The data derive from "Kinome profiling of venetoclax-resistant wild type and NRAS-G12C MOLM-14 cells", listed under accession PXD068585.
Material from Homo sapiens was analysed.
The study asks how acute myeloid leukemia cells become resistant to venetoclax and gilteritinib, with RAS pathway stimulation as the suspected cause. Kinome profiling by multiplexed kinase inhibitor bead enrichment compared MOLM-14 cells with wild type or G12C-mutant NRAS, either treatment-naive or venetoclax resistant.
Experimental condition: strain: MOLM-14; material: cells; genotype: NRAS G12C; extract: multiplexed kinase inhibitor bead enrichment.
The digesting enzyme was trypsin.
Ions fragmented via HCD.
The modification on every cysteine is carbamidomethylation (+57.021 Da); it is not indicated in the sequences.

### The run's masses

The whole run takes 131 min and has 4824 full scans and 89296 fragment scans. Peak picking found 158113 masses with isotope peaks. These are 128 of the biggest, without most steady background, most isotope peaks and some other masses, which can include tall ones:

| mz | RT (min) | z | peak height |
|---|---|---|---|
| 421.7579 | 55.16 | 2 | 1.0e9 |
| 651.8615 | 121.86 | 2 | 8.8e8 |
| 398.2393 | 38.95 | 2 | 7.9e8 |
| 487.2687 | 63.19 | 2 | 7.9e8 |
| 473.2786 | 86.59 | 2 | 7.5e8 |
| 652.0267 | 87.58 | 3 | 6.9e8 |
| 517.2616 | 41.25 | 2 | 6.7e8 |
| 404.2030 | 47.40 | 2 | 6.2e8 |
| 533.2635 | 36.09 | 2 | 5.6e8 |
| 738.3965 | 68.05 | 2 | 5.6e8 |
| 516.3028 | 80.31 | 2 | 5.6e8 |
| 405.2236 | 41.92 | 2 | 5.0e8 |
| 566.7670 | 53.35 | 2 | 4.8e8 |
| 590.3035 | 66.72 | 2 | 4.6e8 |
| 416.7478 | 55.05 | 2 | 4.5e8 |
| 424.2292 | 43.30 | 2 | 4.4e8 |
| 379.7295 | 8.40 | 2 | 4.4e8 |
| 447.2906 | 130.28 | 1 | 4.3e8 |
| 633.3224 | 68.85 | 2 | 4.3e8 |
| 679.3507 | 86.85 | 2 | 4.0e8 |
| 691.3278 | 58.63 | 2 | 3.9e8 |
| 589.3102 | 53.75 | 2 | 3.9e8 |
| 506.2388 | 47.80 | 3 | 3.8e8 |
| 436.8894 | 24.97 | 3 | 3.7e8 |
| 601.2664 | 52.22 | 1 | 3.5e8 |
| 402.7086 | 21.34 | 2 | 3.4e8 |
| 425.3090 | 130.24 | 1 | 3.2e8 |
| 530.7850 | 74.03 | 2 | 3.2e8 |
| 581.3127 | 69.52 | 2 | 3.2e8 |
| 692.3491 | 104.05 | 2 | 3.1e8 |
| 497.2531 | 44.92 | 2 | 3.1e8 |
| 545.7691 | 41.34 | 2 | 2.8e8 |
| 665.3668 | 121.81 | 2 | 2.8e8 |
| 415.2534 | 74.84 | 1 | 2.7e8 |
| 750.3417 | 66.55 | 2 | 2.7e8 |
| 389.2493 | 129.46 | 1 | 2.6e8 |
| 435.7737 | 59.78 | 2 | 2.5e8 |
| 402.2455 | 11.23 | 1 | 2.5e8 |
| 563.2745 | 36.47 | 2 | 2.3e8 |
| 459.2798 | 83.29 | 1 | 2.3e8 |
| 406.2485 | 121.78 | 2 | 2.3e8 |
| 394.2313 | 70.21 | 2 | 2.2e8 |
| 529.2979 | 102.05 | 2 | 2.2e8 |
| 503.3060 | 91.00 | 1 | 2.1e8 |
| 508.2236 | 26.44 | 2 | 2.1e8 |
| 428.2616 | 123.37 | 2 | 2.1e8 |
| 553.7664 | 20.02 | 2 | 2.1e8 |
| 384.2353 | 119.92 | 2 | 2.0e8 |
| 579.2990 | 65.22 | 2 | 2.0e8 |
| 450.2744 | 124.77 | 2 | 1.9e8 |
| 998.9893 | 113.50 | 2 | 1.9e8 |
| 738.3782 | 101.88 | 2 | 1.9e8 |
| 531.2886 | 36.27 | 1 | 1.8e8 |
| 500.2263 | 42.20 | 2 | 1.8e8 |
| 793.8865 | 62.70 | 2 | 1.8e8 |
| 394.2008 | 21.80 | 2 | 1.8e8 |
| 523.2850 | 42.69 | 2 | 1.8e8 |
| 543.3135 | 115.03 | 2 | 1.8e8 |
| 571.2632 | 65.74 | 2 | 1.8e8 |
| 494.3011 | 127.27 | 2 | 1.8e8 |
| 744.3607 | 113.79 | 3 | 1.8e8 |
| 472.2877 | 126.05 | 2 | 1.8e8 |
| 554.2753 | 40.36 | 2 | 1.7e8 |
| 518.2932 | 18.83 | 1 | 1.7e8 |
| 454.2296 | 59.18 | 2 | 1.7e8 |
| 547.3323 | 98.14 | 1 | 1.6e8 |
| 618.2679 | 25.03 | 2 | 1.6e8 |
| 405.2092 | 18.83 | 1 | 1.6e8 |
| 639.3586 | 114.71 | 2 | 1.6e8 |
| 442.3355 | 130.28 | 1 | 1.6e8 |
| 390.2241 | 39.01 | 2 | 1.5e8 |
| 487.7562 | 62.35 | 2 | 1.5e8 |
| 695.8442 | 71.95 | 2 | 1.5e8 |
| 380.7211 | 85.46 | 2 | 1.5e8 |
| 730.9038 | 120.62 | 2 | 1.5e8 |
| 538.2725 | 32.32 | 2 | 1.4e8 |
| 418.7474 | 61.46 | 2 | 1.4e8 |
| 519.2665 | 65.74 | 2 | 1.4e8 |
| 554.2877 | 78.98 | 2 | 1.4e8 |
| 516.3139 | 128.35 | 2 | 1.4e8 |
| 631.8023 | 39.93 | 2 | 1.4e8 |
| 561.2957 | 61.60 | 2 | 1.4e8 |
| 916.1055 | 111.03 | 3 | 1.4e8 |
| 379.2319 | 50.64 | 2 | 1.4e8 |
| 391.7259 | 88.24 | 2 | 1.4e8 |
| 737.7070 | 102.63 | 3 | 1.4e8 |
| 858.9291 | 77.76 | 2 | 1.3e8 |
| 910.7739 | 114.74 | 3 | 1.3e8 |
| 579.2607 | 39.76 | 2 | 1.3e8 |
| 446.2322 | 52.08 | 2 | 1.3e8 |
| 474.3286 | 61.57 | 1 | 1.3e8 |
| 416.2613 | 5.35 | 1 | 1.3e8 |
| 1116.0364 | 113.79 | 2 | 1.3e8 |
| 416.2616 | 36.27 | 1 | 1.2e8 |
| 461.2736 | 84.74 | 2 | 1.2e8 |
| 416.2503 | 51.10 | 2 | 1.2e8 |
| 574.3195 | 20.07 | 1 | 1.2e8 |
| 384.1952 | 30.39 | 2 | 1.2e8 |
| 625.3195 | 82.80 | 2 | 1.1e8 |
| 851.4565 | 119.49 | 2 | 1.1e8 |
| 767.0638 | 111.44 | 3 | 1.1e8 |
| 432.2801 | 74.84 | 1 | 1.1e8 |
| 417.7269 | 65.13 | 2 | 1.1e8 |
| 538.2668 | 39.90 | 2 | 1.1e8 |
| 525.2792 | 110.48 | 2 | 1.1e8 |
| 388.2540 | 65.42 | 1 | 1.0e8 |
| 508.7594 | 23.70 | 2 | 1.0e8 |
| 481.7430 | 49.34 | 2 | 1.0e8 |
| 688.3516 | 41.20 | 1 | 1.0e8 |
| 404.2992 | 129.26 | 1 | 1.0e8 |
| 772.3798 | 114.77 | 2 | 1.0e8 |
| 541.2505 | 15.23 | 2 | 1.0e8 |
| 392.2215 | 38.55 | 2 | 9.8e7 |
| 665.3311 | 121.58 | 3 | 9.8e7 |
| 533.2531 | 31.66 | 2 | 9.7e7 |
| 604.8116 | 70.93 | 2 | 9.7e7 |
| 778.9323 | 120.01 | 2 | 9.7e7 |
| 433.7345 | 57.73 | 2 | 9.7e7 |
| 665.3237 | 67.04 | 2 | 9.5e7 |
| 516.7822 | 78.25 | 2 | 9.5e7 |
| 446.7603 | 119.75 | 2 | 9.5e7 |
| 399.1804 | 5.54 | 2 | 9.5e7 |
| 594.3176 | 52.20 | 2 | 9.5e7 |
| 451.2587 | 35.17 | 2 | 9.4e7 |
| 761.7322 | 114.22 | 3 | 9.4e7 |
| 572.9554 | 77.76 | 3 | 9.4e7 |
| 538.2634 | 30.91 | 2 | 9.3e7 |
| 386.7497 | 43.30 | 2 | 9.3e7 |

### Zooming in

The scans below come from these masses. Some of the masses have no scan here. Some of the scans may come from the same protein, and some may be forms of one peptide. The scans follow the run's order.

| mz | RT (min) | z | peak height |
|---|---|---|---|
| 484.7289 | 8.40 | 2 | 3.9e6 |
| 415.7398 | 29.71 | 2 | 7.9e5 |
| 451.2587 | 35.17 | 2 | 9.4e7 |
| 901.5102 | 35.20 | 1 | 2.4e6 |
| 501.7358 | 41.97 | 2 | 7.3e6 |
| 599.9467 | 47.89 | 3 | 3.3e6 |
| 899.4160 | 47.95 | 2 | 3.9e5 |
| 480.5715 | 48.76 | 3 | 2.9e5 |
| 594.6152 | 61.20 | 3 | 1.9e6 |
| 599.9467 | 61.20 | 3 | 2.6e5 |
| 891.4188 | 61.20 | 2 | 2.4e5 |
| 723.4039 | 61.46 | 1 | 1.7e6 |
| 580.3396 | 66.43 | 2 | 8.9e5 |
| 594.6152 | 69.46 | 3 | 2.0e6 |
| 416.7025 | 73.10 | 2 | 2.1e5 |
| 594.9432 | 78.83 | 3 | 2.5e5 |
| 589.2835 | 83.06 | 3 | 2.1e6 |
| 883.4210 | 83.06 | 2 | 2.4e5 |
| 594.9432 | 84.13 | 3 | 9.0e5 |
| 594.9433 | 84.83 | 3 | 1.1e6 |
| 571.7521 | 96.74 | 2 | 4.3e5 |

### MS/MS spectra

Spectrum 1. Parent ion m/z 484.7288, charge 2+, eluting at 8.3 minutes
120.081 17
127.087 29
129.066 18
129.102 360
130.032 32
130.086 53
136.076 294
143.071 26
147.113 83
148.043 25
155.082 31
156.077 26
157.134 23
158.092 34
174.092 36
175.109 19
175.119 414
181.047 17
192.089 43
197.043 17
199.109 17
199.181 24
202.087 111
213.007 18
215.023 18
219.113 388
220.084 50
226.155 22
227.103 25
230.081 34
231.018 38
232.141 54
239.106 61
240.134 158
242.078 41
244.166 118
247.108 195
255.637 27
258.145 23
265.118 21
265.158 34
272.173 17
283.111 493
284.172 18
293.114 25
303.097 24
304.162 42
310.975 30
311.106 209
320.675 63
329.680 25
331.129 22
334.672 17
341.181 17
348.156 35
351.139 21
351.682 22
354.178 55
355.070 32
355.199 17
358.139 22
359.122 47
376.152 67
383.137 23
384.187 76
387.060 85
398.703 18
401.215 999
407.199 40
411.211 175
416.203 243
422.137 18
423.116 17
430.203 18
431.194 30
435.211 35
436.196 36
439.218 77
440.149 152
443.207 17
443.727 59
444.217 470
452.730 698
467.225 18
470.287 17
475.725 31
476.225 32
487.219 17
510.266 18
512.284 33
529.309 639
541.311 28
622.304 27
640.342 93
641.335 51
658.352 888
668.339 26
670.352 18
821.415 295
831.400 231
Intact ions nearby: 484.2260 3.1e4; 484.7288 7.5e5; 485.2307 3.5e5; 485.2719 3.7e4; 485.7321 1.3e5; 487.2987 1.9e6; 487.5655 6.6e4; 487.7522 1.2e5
Explained peaks:
mz,ion
175.12,y1 +R
304.16,y2 +E
401.22,y3 +P
529.31,y4 +K
265.16,y4^2
658.35,y5 +E
329.68,y5^2
821.42,y6 +Y
411.21,y6^2
311.11,b2 +M(ox)Y
440.15,b3 +E
158.09,y1-NH3
384.19,y3-NH3
512.28,y4-NH3
640.34,y5-H2O
320.68,y5-H2O^2
247.11,b2-CH4SO
376.15,b3-CH4SO
422.14,b3-H2O
283.11,a2
452.73,precursor-CH4SO^2
475.73,precursor-H2O^2
199.11,internal-PE-CO
226.16,internal-KP
227.10,internal-PE
240.13,internal-EK-H2O
258.15,internal-EK
265.12,internal-YE-CO
293.11,internal-YE
355.20,internal-EKP
136.08,imm(Y)
476.23,precursor-H2O^2 13C
Hits:
1. M(ox)YEKPER (confidence 0.99)

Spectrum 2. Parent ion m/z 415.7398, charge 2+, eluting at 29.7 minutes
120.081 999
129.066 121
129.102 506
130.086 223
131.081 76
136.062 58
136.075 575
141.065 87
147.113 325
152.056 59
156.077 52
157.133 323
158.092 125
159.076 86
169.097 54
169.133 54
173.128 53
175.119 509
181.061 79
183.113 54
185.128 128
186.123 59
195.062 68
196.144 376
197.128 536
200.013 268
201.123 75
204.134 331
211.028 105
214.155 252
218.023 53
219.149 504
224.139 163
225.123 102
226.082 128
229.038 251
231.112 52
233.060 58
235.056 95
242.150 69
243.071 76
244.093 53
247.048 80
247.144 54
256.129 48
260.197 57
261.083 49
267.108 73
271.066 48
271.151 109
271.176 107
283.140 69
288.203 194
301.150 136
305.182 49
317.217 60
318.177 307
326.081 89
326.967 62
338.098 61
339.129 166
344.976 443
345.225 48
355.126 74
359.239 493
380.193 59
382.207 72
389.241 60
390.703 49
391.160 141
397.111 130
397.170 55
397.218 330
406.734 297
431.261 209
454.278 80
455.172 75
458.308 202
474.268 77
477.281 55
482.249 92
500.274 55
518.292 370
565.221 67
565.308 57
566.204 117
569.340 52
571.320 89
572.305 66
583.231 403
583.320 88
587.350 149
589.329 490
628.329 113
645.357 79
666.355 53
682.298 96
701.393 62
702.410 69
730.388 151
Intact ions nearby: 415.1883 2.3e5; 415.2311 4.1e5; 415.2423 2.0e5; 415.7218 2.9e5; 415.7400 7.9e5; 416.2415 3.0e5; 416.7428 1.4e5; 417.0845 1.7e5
Explained peaks:
mz,ion
147.11,y1 +K
204.13,y2 +G
318.18,y3 +N
431.26,y4 +L
518.29,y5 +S
589.33,y6 +A
702.41,y7 +L
242.15,b2 +QL
129.10,y1-H2O
130.09,y1-NH3
186.12,y2-H2O
301.15,y3-NH3
571.32,y6-H2O
572.31,y6-NH3
224.14,b2-H2O
225.12,b2-NH3
382.21,b4-H2O
666.36,b7-H2O
214.16,a2
406.73,precursor-H2O^2
Hits:
1. QLASLNGK (confidence 0.99)

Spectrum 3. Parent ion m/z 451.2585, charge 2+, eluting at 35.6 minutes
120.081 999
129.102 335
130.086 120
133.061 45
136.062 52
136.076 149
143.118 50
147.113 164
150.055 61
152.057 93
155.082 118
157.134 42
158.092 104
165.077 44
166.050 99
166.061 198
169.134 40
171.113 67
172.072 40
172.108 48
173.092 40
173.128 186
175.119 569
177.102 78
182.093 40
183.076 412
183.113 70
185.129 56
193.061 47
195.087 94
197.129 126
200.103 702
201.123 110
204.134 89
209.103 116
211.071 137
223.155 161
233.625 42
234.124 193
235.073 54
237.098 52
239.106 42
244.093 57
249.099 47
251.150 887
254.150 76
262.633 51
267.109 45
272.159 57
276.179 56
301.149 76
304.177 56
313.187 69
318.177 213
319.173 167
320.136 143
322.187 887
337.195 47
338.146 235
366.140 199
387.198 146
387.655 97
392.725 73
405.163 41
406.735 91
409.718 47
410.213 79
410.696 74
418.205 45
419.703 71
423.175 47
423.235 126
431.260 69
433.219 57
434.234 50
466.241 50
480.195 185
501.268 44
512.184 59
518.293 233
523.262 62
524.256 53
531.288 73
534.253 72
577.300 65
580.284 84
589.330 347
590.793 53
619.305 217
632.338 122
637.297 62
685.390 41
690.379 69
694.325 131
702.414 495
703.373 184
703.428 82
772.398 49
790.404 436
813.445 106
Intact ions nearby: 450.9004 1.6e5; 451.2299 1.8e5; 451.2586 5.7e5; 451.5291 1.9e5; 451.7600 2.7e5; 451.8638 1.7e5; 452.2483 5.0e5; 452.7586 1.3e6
Against scan 2, this peptide measures about 71.04 Da heavier. Shared peaks include that scan's y1, y2, y3, y4, y5, y6 and y7. Moved by the same mass: that scan's b2 to 313.19 (b3 here).
Explained peaks:
mz,ion
147.11,y1 +K
204.13,y2 +G
318.18,y3 +N
431.26,y4 +L
518.29,y5 +S
589.33,y6 +A
702.41,y7 +L
200.10,b2 +AQ
313.19,b3 +L
129.10,y1-H2O
130.09,y1-NH3
301.15,y3-NH3
501.27,y5-NH3
685.39,y7-NH3
813.45,y8-NH3
406.74,y8-H2O^2
182.09,b2-H2O
183.08,b2-NH3
172.11,a2
254.15,internal-LAS-H2O
272.16,internal-LAS
Hits:
1. AQLASLNGK (confidence 0.99)

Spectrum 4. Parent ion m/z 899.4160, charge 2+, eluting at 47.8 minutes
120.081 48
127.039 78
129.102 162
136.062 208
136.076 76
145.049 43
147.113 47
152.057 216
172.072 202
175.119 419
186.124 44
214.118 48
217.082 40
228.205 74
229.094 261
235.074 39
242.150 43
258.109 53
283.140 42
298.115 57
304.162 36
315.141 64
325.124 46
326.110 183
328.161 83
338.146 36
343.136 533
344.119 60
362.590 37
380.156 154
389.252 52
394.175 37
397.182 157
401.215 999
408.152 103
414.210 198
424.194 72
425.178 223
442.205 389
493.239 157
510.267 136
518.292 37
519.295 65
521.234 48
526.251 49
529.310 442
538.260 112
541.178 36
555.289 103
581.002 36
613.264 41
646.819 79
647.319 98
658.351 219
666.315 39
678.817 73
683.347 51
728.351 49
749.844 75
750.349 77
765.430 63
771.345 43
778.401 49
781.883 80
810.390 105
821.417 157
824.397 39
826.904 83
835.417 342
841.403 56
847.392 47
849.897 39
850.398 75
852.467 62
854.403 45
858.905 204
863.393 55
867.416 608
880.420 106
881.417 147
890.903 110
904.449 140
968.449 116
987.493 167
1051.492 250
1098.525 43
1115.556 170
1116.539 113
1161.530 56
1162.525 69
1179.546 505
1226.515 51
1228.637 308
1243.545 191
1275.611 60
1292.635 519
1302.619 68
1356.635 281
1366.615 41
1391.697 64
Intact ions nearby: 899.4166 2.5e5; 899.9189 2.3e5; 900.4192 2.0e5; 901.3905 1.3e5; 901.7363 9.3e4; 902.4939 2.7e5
Relative to scan 1, the neutral mass is about 829.37 Da heavier. The peaks in common include that scan's y1, y2, y3, y4, y5 and y6.
Explained peaks:
mz,ion
175.12,y1 +R
304.16,y2 +E
401.22,y3 +P
529.31,y4 +K
658.35,y5 +E
821.42,y6 +Y
968.45,y7 +M(ox)
1243.55,y9 +QM(ox)
1356.64,y10 +L
678.82,y10^2
728.35,y11^2 +V
172.07,b2 +NG
229.09,b3 +G
343.14,b4 +N
442.21,b5 +V
555.29,b6 +L
683.35,b7 +Q
904.45,y7-CH4SO
1051.49,y8-CH4SO
1179.55,y9-CH4SO
1226.52,y9-NH3
1292.64,y10-CH4SO
646.82,y10-CH4SO^2
1391.70,y11-CH4SO
325.12,b4-H2O
326.11,b4-NH3
424.19,b5-H2O
425.18,b5-NH3
538.26,b6-NH3
666.32,b7-NH3
315.14,a4
414.21,a5
867.42,precursor-CH4SO^2
890.90,precursor-NH3^2
186.12,internal-NV-CO
214.12,internal-NV
242.15,internal-LQ
328.16,internal-GGNV
136.08,imm(Y)
647.32,y10-CH4SO^2 13C
Hits:
1. NGGNVLQM(ox)M(ox)YEKPER (confidence 0.99)

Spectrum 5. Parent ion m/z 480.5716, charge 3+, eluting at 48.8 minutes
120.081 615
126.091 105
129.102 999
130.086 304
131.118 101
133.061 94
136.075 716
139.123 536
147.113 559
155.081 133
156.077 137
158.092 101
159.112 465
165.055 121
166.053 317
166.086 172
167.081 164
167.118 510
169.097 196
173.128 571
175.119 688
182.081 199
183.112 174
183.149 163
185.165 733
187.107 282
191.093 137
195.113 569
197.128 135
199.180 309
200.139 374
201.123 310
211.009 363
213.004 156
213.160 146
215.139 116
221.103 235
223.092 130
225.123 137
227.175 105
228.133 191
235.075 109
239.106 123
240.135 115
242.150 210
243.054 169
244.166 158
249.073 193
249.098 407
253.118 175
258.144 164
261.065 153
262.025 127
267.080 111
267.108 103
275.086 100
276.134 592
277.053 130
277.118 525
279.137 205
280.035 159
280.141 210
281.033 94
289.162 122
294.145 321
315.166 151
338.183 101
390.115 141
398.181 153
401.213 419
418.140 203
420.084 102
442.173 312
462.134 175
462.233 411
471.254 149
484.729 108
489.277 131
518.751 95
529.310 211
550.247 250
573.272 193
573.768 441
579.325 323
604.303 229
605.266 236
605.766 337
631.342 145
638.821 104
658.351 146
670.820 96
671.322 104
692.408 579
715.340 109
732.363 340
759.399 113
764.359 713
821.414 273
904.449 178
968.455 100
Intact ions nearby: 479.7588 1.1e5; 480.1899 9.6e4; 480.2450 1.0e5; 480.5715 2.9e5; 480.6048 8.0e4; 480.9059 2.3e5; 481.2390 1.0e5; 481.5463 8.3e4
Relative to scan 4, the neutral mass is about 358.12 Da lighter. The peaks in common include scan 4's y1, y3, y4, y5, y6 and y7.
Explained peaks:
mz,ion
175.12,y1 +R
401.21,y3 +PE
529.31,y4 +K
658.35,y5 +E
821.41,y6 +Y
968.46,y7 +M(ox)
484.73,y7^2
550.25,y8^2 +M
670.82,y10^2 +LQ
213.16,b2 +VL
158.09,y1-NH3
904.45,y7-CH4SO
605.77,y9-NH3^2
638.82,y10-CH4SO^2
185.17,a2
136.08,imm(Y)
671.32,y10^2 13C
Hits:
1. VLQMM(ox)YEKPER (confidence 0.98)

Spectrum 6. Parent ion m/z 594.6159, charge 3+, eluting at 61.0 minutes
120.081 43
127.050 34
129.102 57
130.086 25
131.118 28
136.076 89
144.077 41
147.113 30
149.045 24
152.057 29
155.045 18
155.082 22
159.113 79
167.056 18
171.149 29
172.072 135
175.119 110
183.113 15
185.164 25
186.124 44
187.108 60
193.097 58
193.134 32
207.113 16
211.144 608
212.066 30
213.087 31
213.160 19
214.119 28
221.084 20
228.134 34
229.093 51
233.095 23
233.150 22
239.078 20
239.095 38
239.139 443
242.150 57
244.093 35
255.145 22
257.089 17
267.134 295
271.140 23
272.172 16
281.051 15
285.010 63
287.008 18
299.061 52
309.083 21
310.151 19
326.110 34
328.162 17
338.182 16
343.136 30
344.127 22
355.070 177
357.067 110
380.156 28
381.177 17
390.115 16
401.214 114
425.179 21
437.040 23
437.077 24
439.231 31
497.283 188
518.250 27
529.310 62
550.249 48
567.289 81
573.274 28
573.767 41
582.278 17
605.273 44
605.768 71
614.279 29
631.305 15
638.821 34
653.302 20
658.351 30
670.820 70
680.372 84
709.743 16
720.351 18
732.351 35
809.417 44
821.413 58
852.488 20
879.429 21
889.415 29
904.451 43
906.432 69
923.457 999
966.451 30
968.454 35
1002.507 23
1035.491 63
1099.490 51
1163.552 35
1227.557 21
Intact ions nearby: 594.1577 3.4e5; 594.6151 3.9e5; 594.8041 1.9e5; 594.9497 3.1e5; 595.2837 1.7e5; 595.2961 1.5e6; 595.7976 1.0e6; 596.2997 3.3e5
Against scan 4, the neutral mass is about 15.99 Da lighter. The peaks in common include scan 4's b3, b4, y1, y3, y4, y5, y6 and y7. Moved by the same mass, divided by the ion's charge: that scan's y9 to 1227.56, y10^2 to 670.82, y11^2 to 720.35.
Explained peaks:
mz,ion
175.12,y1 +R
401.21,y3 +PE
529.31,y4 +K
658.35,y5 +E
821.41,y6 +Y
968.45,y7 +M(ox)
1099.49,y8 +M
550.25,y8^2
1227.56,y9 +Q
614.28,y9^2
670.82,y10^2 +L
720.35,y11^2 +V
172.07,b2 +NG
229.09,b3 +G
343.14,b4 +N
904.45,y7-CH4SO
1035.49,y8-CH4SO
518.25,y8-CH4SO^2
1163.55,y9-CH4SO
582.28,y9-CH4SO^2
605.27,y9-H2O^2
605.77,y9-NH3^2
638.82,y10-CH4SO^2
155.05,b2-NH3
212.07,b3-NH3
326.11,b4-NH3
425.18,b5-NH3
144.08,a2
136.08,imm(Y)
Hits:
1. NGGNVLQMM(ox)YEKPER (confidence 0.90)
2. NGGNVLQM(ox)MYEKPER (confidence 0.05)
Same sequence; the site is what is uncertain.

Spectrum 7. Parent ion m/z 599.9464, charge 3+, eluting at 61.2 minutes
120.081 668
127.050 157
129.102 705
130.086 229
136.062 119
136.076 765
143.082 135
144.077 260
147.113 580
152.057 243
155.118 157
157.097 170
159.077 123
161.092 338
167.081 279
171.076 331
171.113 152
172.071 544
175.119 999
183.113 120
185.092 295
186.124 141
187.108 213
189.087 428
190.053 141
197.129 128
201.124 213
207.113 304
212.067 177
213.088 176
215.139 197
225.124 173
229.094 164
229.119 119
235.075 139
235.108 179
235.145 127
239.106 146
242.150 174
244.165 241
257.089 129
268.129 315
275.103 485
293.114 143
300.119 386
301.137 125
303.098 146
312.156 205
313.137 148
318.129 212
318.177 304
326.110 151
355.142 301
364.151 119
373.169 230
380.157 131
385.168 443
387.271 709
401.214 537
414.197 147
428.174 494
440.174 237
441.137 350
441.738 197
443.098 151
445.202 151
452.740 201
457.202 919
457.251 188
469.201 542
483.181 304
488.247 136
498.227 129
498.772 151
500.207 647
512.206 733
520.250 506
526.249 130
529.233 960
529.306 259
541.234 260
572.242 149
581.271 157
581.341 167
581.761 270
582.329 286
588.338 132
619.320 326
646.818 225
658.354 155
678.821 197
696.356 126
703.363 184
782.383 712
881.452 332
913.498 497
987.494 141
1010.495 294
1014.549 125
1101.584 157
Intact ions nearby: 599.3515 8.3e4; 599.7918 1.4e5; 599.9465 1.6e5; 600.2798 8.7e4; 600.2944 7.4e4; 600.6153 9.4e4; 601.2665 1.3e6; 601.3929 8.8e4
The same neutral mass as scan 4, at another charge, but 13 min later. Recurring here: scan 4's b2, b3, y1, y3, y4, y5 and y10^2.
Explained peaks:
mz,ion
175.12,y1 +R
401.21,y3 +PE
529.31,y4 +K
658.35,y5 +E
678.82,y10^2
172.07,b2 +NG
229.09,b3 +G
646.82,y10-CH4SO^2
212.07,b3-NH3
326.11,b4-NH3
144.08,a2
136.08,imm(Y)
Hits:
1. NGGNVLQM(ox)M(ox)YEKPER (confidence 0.90)

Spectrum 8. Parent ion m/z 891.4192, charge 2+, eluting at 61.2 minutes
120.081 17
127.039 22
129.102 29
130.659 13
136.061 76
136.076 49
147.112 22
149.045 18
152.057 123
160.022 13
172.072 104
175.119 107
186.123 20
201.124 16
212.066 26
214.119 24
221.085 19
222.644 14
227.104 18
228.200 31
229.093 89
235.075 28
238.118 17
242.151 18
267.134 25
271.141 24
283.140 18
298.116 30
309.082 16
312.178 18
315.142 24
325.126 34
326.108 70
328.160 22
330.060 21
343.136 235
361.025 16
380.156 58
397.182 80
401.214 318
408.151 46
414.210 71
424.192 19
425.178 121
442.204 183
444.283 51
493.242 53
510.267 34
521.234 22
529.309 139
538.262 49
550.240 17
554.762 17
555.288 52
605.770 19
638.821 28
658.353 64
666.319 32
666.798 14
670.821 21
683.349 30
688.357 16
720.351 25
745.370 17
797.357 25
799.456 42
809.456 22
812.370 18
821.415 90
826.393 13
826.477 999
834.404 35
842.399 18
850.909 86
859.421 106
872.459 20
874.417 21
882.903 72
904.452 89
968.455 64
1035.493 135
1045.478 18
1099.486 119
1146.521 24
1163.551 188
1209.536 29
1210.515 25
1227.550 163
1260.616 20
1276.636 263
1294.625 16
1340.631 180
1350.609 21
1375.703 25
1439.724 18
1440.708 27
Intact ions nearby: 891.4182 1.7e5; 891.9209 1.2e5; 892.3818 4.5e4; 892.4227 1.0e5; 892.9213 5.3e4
Same neutral mass as scan 6, in a different charge state and at about the same time. Shared peaks include that scan's y4, y5, y6, y7, y8, y9, y10^2 and y11^2.
Explained peaks:
mz,ion
175.12,y1 +R
401.21,y3 +PE
529.31,y4 +K
658.35,y5 +E
821.42,y6 +Y
968.46,y7 +M(ox)
1099.49,y8 +M
1227.55,y9 +Q
1340.63,y10 +L
670.82,y10^2
720.35,y11^2 +V
834.40,y14^2 +GGN
172.07,b2 +NG
229.09,b3 +G
343.14,b4 +N
442.20,b5 +V
555.29,b6 +L
683.35,b7 +Q
904.45,y7-CH4SO
1035.49,y8-CH4SO
1163.55,y9-CH4SO
1209.54,y9-H2O
1210.52,y9-NH3
605.77,y9-NH3^2
1276.64,y10-CH4SO
638.82,y10-CH4SO^2
1375.70,y11-CH4SO
688.36,y11-CH4SO^2
212.07,b3-NH3
325.13,b4-H2O
326.11,b4-NH3
424.19,b5-H2O
425.18,b5-NH3
538.26,b6-NH3
666.32,b7-NH3
797.36,b8-NH3
315.14,a4
414.21,a5
859.42,precursor-CH4SO^2
882.90,precursor-NH3^2
186.12,internal-NV-CO
214.12,internal-NV
227.10,internal-PE
242.15,internal-LQ
271.14,internal-GNV
328.16,internal-GGNV
136.08,imm(Y)
Hits:
1. NGGNVLQMM(ox)YEKPER (confidence 0.98)

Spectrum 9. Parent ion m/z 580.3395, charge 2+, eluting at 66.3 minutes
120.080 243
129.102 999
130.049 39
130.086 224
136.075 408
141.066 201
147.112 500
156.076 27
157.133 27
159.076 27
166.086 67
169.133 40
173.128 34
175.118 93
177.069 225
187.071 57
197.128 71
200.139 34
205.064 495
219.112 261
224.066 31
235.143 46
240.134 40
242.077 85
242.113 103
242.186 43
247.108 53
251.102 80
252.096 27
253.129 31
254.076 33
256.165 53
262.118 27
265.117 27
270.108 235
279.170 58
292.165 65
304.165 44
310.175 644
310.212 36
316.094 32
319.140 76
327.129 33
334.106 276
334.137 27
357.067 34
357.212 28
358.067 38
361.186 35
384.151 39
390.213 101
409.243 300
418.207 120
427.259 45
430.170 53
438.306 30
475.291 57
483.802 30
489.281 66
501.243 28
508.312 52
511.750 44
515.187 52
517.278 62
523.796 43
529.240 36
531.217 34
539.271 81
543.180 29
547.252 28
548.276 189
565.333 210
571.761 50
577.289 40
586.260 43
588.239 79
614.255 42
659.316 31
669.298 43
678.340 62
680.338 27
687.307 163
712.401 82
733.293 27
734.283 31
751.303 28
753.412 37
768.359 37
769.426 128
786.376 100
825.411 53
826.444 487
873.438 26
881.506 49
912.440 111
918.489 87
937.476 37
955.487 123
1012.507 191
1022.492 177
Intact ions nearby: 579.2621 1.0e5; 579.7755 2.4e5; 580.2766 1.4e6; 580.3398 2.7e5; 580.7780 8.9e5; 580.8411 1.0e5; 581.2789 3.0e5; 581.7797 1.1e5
Explained peaks:
mz,ion
166.09,y1 +F
279.17,y2 +L
475.29,y4 +PV
918.49,y8
523.80,y9^2 +K
242.19,b2 +LK
357.21,b3 +D
881.51,b8
489.28,b9-NH3^2
120.08,imm(F)
Hits:
1. LKDAEKPVLF (confidence 0.50)

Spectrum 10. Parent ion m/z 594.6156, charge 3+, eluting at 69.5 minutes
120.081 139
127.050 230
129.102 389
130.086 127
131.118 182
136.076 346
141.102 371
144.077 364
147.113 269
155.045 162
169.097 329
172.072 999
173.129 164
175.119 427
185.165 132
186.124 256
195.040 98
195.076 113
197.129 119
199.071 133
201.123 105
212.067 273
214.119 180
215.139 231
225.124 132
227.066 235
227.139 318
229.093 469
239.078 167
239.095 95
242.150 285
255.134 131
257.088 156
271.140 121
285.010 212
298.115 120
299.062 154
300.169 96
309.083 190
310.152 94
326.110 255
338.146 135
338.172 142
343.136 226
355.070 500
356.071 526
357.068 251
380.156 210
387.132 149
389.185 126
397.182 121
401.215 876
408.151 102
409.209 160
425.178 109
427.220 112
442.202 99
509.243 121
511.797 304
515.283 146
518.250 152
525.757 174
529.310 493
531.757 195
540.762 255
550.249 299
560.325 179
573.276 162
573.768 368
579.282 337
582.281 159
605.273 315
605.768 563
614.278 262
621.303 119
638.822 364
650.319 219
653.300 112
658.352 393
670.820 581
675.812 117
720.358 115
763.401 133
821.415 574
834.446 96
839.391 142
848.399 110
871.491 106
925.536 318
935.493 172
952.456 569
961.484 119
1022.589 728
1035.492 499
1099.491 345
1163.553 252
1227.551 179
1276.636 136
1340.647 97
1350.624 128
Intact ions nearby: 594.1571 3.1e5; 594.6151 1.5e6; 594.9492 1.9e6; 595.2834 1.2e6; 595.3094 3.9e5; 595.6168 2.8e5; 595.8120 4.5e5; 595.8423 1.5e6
The same precursor as scan 6, but 9 min later. A modification may sit on another residue here, which would move the fragments between the two sites. Shared peaks include scan 6's y5, y6, y8, y8^2, y9, y9^2, y10^2 and y11^2.
Explained peaks:
mz,ion
175.12,y1 +R
401.22,y3 +PE
529.31,y4 +K
658.35,y5 +E
821.42,y6 +Y
952.46,y7 +M
1099.49,y8 +M(ox)
550.25,y8^2
1227.55,y9 +Q
614.28,y9^2
670.82,y10^2 +L
720.36,y11^2 +V
172.07,b2 +NG
229.09,b3 +G
343.14,b4 +N
442.20,b5 +V
1035.49,y8-CH4SO
518.25,y8-CH4SO^2
1163.55,y9-CH4SO
582.28,y9-CH4SO^2
605.27,y9-H2O^2
605.77,y9-NH3^2
1276.64,y10-CH4SO
638.82,y10-CH4SO^2
155.05,b2-NH3
212.07,b3-NH3
326.11,b4-NH3
425.18,b5-NH3
144.08,a2
271.14,internal-GNV
389.19,internal-LQM(ox)
136.08,imm(Y)
Hits:
1. NGGNVLQM(ox)MYEKPER (confidence 0.98)

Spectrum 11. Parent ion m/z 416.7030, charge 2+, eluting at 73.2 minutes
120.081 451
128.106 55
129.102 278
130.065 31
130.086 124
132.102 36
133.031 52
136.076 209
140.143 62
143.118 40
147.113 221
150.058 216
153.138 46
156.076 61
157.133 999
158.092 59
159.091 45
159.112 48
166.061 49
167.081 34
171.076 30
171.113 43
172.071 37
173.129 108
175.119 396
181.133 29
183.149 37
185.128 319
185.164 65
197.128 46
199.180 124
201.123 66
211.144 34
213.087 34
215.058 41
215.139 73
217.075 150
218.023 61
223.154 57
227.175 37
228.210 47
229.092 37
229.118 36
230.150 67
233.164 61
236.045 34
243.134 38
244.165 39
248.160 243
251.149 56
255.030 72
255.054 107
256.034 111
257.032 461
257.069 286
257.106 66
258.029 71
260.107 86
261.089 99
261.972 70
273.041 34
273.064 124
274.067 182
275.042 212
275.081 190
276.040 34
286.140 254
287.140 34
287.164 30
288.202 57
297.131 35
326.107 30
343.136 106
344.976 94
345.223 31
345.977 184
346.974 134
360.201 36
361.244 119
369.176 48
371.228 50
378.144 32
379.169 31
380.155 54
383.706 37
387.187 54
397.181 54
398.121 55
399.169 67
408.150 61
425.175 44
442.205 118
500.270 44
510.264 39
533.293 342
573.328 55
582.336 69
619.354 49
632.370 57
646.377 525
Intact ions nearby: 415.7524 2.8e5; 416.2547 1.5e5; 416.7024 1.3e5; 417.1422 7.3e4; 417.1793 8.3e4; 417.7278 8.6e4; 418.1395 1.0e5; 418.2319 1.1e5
Against scan 8, the neutral mass is about 949.43 Da lighter. Recurring here: that scan's b2, b3, b4 and b5. Moved by the same mass: that scan's y8 to 150.06 (y1 here).
Explained peaks:
mz,ion
150.06,y1 +M
172.07,b2 +NG
229.09,b3 +G
343.14,b4 +N
442.21,b5 +V
260.11,y2-H2O
261.09,y2-NH3
326.11,b4-NH3
425.18,b5-NH3
Hits:
1. NGGNVLQM (confidence 0.60)

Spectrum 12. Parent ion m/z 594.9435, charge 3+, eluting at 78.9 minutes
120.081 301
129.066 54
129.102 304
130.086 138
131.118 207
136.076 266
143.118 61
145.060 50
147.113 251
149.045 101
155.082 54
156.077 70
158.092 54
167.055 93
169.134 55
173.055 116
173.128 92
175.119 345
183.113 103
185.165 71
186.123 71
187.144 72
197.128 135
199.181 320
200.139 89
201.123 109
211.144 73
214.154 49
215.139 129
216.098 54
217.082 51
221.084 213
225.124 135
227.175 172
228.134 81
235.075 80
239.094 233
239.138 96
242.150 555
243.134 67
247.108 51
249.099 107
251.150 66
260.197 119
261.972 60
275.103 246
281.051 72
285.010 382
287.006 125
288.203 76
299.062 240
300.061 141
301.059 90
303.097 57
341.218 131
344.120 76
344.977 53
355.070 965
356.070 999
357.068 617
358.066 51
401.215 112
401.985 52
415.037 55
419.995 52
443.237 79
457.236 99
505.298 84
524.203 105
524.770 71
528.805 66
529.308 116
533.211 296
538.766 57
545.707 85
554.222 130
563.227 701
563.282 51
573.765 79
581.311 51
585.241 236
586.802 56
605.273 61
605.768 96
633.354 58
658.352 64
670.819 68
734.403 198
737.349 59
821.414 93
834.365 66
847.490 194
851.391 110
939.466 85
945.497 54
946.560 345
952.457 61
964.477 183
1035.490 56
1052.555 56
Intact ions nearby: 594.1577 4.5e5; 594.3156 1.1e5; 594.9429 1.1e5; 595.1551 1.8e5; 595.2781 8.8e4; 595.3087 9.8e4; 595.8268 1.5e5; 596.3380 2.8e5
Compared with scan 6, this peptide measures about 0.98 Da heavier. Recurring here: scan 6's y1, y3, y4, y5, y6 and y10^2. Moved by the same mass: that scan's b2 to 173.06, b4 to 344.12.
Explained peaks:
mz,ion
175.12,y1 +R
401.22,y3 +PE
529.31,y4 +K
658.35,y5 +E
821.41,y6 +Y
952.46,y7 +M
670.82,y10^2 +LQM(ox)
173.06,b2 +N(deam)G
344.12,b4 +GN
158.09,y1-NH3
1035.49,y8-CH4SO
605.27,y9-H2O^2
605.77,y9-NH3^2
145.06,a2
136.08,imm(Y)
Hits:
1. N(deam)GGNVLQM(ox)MYEKPER (confidence 0.80)
2. N(deam)GGNVLQMM(ox)YEKPER (confidence 0.05)
Same sequence; the site is what is uncertain.

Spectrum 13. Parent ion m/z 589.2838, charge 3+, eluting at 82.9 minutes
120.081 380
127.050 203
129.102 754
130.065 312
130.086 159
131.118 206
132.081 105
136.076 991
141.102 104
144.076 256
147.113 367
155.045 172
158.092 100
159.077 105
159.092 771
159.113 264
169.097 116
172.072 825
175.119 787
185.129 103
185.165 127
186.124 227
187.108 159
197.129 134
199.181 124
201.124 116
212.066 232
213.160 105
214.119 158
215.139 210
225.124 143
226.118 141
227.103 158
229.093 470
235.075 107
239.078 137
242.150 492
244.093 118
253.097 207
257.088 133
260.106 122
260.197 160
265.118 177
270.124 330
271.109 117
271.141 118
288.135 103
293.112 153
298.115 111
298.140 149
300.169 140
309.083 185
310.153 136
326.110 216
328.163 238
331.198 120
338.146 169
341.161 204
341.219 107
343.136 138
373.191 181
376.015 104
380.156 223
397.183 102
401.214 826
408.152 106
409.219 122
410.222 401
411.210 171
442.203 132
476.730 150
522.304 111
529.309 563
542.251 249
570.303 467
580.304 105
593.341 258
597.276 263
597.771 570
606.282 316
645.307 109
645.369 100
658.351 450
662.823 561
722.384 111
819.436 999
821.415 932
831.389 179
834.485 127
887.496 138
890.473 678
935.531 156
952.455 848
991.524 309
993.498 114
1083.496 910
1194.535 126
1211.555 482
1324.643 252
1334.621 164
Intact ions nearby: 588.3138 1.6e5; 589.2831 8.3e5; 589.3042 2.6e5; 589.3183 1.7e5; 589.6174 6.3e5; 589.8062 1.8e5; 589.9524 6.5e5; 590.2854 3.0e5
Relative to scan 8, the neutral mass is about 15.99 Da lighter. Shared peaks include scan 8's b3, b4, b5, y1, y3, y4, y5 and y6. Moved by the same mass, divided by the ion's charge: scan 8's y7 to 952.46, y8 to 1083.50, y9 to 1211.56, y10 to 1324.64, y10^2 to 662.82.
Explained peaks:
mz,ion
175.12,y1 +R
401.21,y3 +PE
529.31,y4 +K
658.35,y5 +E
821.42,y6 +Y
411.21,y6^2
952.46,y7 +M
476.73,y7^2
1083.50,y8 +M
542.25,y8^2
1211.56,y9 +Q
606.28,y9^2
1324.64,y10 +L
662.82,y10^2
172.07,b2 +NG
229.09,b3 +G
343.14,b4 +N
442.20,b5 +V
158.09,y1-NH3
1194.54,y9-NH3
597.28,y9-H2O^2
597.77,y9-NH3^2
155.05,b2-NH3
212.07,b3-NH3
326.11,b4-NH3
144.08,a2
185.17,internal-VL-CO
186.12,internal-NV-CO
213.16,internal-VL
214.12,internal-NV
227.10,internal-PE
242.15,internal-LQ
260.11,internal-QM
265.12,internal-YE-CO
271.14,internal-GNV
293.11,internal-YE
328.16,internal-GGNV
341.22,internal-VLQ
373.19,internal-LQM
136.08,imm(Y)
Hits:
1. NGGNVLQMMYEKPER (confidence 0.99)
Probably co-isolated: WTAPEAIAYR (2+, m/z 589.30): b2 288.14, y3 409.22, y4 522.30, y5 593.34, y6 722.38, y7 819.44, y8 890.47, y9 991.52

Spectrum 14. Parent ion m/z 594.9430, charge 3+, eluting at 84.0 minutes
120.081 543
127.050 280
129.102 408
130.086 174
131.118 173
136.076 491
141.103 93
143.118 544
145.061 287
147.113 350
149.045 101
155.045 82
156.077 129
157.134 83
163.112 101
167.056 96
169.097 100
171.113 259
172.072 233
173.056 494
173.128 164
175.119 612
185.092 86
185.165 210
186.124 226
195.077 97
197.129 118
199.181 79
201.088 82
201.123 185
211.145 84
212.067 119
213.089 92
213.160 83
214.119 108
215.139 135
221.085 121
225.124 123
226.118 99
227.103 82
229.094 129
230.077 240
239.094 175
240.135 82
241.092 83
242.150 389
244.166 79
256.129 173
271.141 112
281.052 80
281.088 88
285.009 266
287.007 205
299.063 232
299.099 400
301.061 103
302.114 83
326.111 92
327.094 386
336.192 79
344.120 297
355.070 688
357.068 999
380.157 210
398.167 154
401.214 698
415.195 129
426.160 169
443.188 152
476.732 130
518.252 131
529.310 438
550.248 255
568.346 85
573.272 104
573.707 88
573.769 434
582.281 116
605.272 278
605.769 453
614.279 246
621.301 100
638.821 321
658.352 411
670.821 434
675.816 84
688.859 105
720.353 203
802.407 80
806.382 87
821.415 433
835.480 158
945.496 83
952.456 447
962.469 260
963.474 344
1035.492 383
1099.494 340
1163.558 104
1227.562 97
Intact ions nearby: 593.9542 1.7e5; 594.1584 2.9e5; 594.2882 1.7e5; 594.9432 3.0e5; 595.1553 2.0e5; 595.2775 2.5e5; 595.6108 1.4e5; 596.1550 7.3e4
Compared with scan 6, the neutral mass is about 0.98 Da heavier. Recurring here: that scan's y4, y5, y6, y8, y8^2, y9^2, y10^2 and y11^2. Shifted by that mass: that scan's b2 to 173.06, b3 to 230.08, b4 to 344.12.
Explained peaks:
mz,ion
175.12,y1 +R
401.21,y3 +PE
529.31,y4 +K
658.35,y5 +E
821.42,y6 +Y
952.46,y7 +M
476.73,y7^2
1099.49,y8 +M(ox)
550.25,y8^2
614.28,y9^2 +Q
670.82,y10^2 +L
720.35,y11^2 +V
173.06,b2 +N(deam)G
230.08,b3 +G
344.12,b4 +N
443.19,b5 +V
1035.49,y8-CH4SO
518.25,y8-CH4SO^2
1163.56,y9-CH4SO
582.28,y9-CH4SO^2
605.27,y9-H2O^2
605.77,y9-NH3^2
638.82,y10-CH4SO^2
155.05,b2-H2O
212.07,b3-H2O
326.11,b4-H2O
327.09,b4-NH3
426.16,b5-NH3
145.06,a2
415.20,a5
229.09,internal-GGN
271.14,internal-GNV
136.08,imm(Y)
Hits:
1. N(deam)GGNVLQM(ox)MYEKPER (confidence 0.65)
2. NGGN(deam)VLQM(ox)MYEKPER (confidence 0.35)
Same sequence; the site is what is uncertain.

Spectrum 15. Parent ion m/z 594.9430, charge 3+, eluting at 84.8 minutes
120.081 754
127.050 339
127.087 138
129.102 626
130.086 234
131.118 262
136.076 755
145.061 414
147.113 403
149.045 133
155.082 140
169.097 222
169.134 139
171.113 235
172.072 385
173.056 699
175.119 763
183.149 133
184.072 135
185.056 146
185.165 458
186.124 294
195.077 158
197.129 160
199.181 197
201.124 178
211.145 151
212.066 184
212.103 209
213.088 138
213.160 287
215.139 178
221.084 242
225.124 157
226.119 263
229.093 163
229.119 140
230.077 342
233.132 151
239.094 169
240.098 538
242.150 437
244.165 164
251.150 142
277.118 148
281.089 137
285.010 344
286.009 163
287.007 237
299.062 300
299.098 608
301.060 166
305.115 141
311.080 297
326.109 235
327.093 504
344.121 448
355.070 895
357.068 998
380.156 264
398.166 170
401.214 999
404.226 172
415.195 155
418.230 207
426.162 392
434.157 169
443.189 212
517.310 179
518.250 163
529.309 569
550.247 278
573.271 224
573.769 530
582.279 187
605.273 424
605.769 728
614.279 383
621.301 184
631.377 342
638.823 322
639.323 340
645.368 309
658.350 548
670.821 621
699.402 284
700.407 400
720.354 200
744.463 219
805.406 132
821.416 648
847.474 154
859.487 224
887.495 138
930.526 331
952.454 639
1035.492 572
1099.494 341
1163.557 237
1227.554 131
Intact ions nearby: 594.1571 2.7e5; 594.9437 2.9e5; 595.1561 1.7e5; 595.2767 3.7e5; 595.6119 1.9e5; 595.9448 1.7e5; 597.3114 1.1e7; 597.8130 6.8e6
Against scan 6, this peptide measures about 0.98 Da heavier. The peaks in common include that scan's y5, y6, y8, y8^2, y9, y9^2, y10^2 and y11^2. Shifted by that mass: that scan's b2 to 173.06, b3 to 230.08, b4 to 344.12.
Explained peaks:
mz,ion
175.12,y1 +R
401.21,y3 +PE
529.31,y4 +K
658.35,y5 +E
821.42,y6 +Y
952.45,y7 +M
1099.49,y8 +M(ox)
550.25,y8^2
1227.55,y9 +Q
614.28,y9^2
670.82,y10^2 +L
720.35,y11^2 +V
173.06,b2 +N(deam)G
230.08,b3 +G
344.12,b4 +N
443.19,b5 +V
1035.49,y8-CH4SO
518.25,y8-CH4SO^2
1163.56,y9-CH4SO
582.28,y9-CH4SO^2
605.27,y9-H2O^2
605.77,y9-NH3^2
638.82,y10-CH4SO^2
212.07,b3-H2O
326.11,b4-H2O
327.09,b4-NH3
426.16,b5-NH3
145.06,a2
415.20,a5
229.09,internal-GGN
136.08,imm(Y)
639.32,y10-CH4SO^2 13C
Hits:
1. N(deam)GGNVLQM(ox)MYEKPER (confidence 0.85)
2. NGGN(deam)VLQM(ox)MYEKPER (confidence 0.10)
Same sequence; the site is what is uncertain.

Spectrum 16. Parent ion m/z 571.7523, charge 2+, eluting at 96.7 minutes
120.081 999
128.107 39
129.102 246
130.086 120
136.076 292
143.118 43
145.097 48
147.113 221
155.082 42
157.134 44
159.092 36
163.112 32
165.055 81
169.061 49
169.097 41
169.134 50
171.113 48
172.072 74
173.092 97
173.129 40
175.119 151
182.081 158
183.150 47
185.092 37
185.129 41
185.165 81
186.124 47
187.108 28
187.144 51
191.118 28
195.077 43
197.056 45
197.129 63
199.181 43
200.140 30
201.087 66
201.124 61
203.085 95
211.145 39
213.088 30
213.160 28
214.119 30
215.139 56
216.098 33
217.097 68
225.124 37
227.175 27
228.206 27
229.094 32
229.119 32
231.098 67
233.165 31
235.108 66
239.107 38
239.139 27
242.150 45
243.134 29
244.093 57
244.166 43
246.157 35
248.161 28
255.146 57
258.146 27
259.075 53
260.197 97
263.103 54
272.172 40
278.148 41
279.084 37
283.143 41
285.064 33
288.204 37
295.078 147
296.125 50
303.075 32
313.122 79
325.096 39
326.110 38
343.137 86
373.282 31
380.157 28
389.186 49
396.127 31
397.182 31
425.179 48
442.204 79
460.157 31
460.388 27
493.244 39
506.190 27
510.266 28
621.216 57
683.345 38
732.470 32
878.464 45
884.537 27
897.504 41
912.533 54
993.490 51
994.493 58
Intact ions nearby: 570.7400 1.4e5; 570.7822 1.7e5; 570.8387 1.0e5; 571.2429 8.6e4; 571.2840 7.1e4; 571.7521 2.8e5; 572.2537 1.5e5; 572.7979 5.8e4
Against scan 8, the neutral mass is about 639.33 Da lighter. Shared peaks include that scan's b2, b3, b4, b5 and b7. Shifted by that mass: scan 8's y6 to 182.08 (y1 here), y8 to 460.16 (y3 here).
Explained peaks:
mz,ion
182.08,y1 +Y
313.12,y2 +M
460.16,y3 +M(ox)
172.07,b2 +NG
229.09,b3 +G
343.14,b4 +N
442.20,b5 +V
683.35,b7 +LQ
326.11,b4-NH3
425.18,b5-NH3
136.08,imm(Y)
Hits:
1. NGGNVLQM(ox)MY (confidence 0.85)

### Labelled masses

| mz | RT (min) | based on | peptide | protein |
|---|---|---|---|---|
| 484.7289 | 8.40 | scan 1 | M(ox)YEKPER | DCK |
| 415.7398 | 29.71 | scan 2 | QLASLNGK | DCK |
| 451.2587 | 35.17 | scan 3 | AQLASLNGK | DCK |
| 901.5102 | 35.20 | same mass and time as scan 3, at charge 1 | AQLASLNGK | DCK |
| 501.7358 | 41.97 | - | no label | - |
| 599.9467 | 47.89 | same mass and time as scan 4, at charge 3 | NGGNVLQM(ox)M(ox)YEKPER | DCK |
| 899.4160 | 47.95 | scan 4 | NGGNVLQM(ox)M(ox)YEKPER | DCK |
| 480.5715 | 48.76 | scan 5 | VLQMM(ox)YEKPER | DCK |
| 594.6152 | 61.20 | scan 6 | NGGNVLQMM(ox)YEKPER (site uncertain) | DCK |
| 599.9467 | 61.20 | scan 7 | NGGNVLQM(ox)M(ox)YEKPER | DCK |
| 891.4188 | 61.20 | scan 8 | NGGNVLQMM(ox)YEKPER | DCK |
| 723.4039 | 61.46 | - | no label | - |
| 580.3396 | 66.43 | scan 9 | LKDAEKPVLF (uncertain) | DCK, if the peptide is right |
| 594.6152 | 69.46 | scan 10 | NGGNVLQM(ox)MYEKPER | DCK |
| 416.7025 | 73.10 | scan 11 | NGGNVLQM (uncertain) | DCK, if the peptide is right |
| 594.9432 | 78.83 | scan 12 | N(deam)GGNVLQM(ox)MYEKPER (site uncertain) | DCK |
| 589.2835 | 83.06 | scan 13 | NGGNVLQMMYEKPER | DCK |
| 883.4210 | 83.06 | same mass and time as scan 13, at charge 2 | NGGNVLQMMYEKPER | DCK |
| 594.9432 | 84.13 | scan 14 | N(deam)GGNVLQM(ox)MYEKPER (site uncertain) | DCK |
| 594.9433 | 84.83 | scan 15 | N(deam)GGNVLQM(ox)MYEKPER (site uncertain) | DCK |
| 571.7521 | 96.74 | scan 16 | NGGNVLQM(ox)MY | DCK |

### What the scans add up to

- Scans 1, 2, 3, 4, 5, 6, 7, 8, 10, 12, 13, 14, 15 and 16: 6 peptides of Deoxycytidine kinase (DCK, P27707). These scans cover residues 77-91 and 107-115 of its 260 residues. Scans 9 and 11 may belong here too.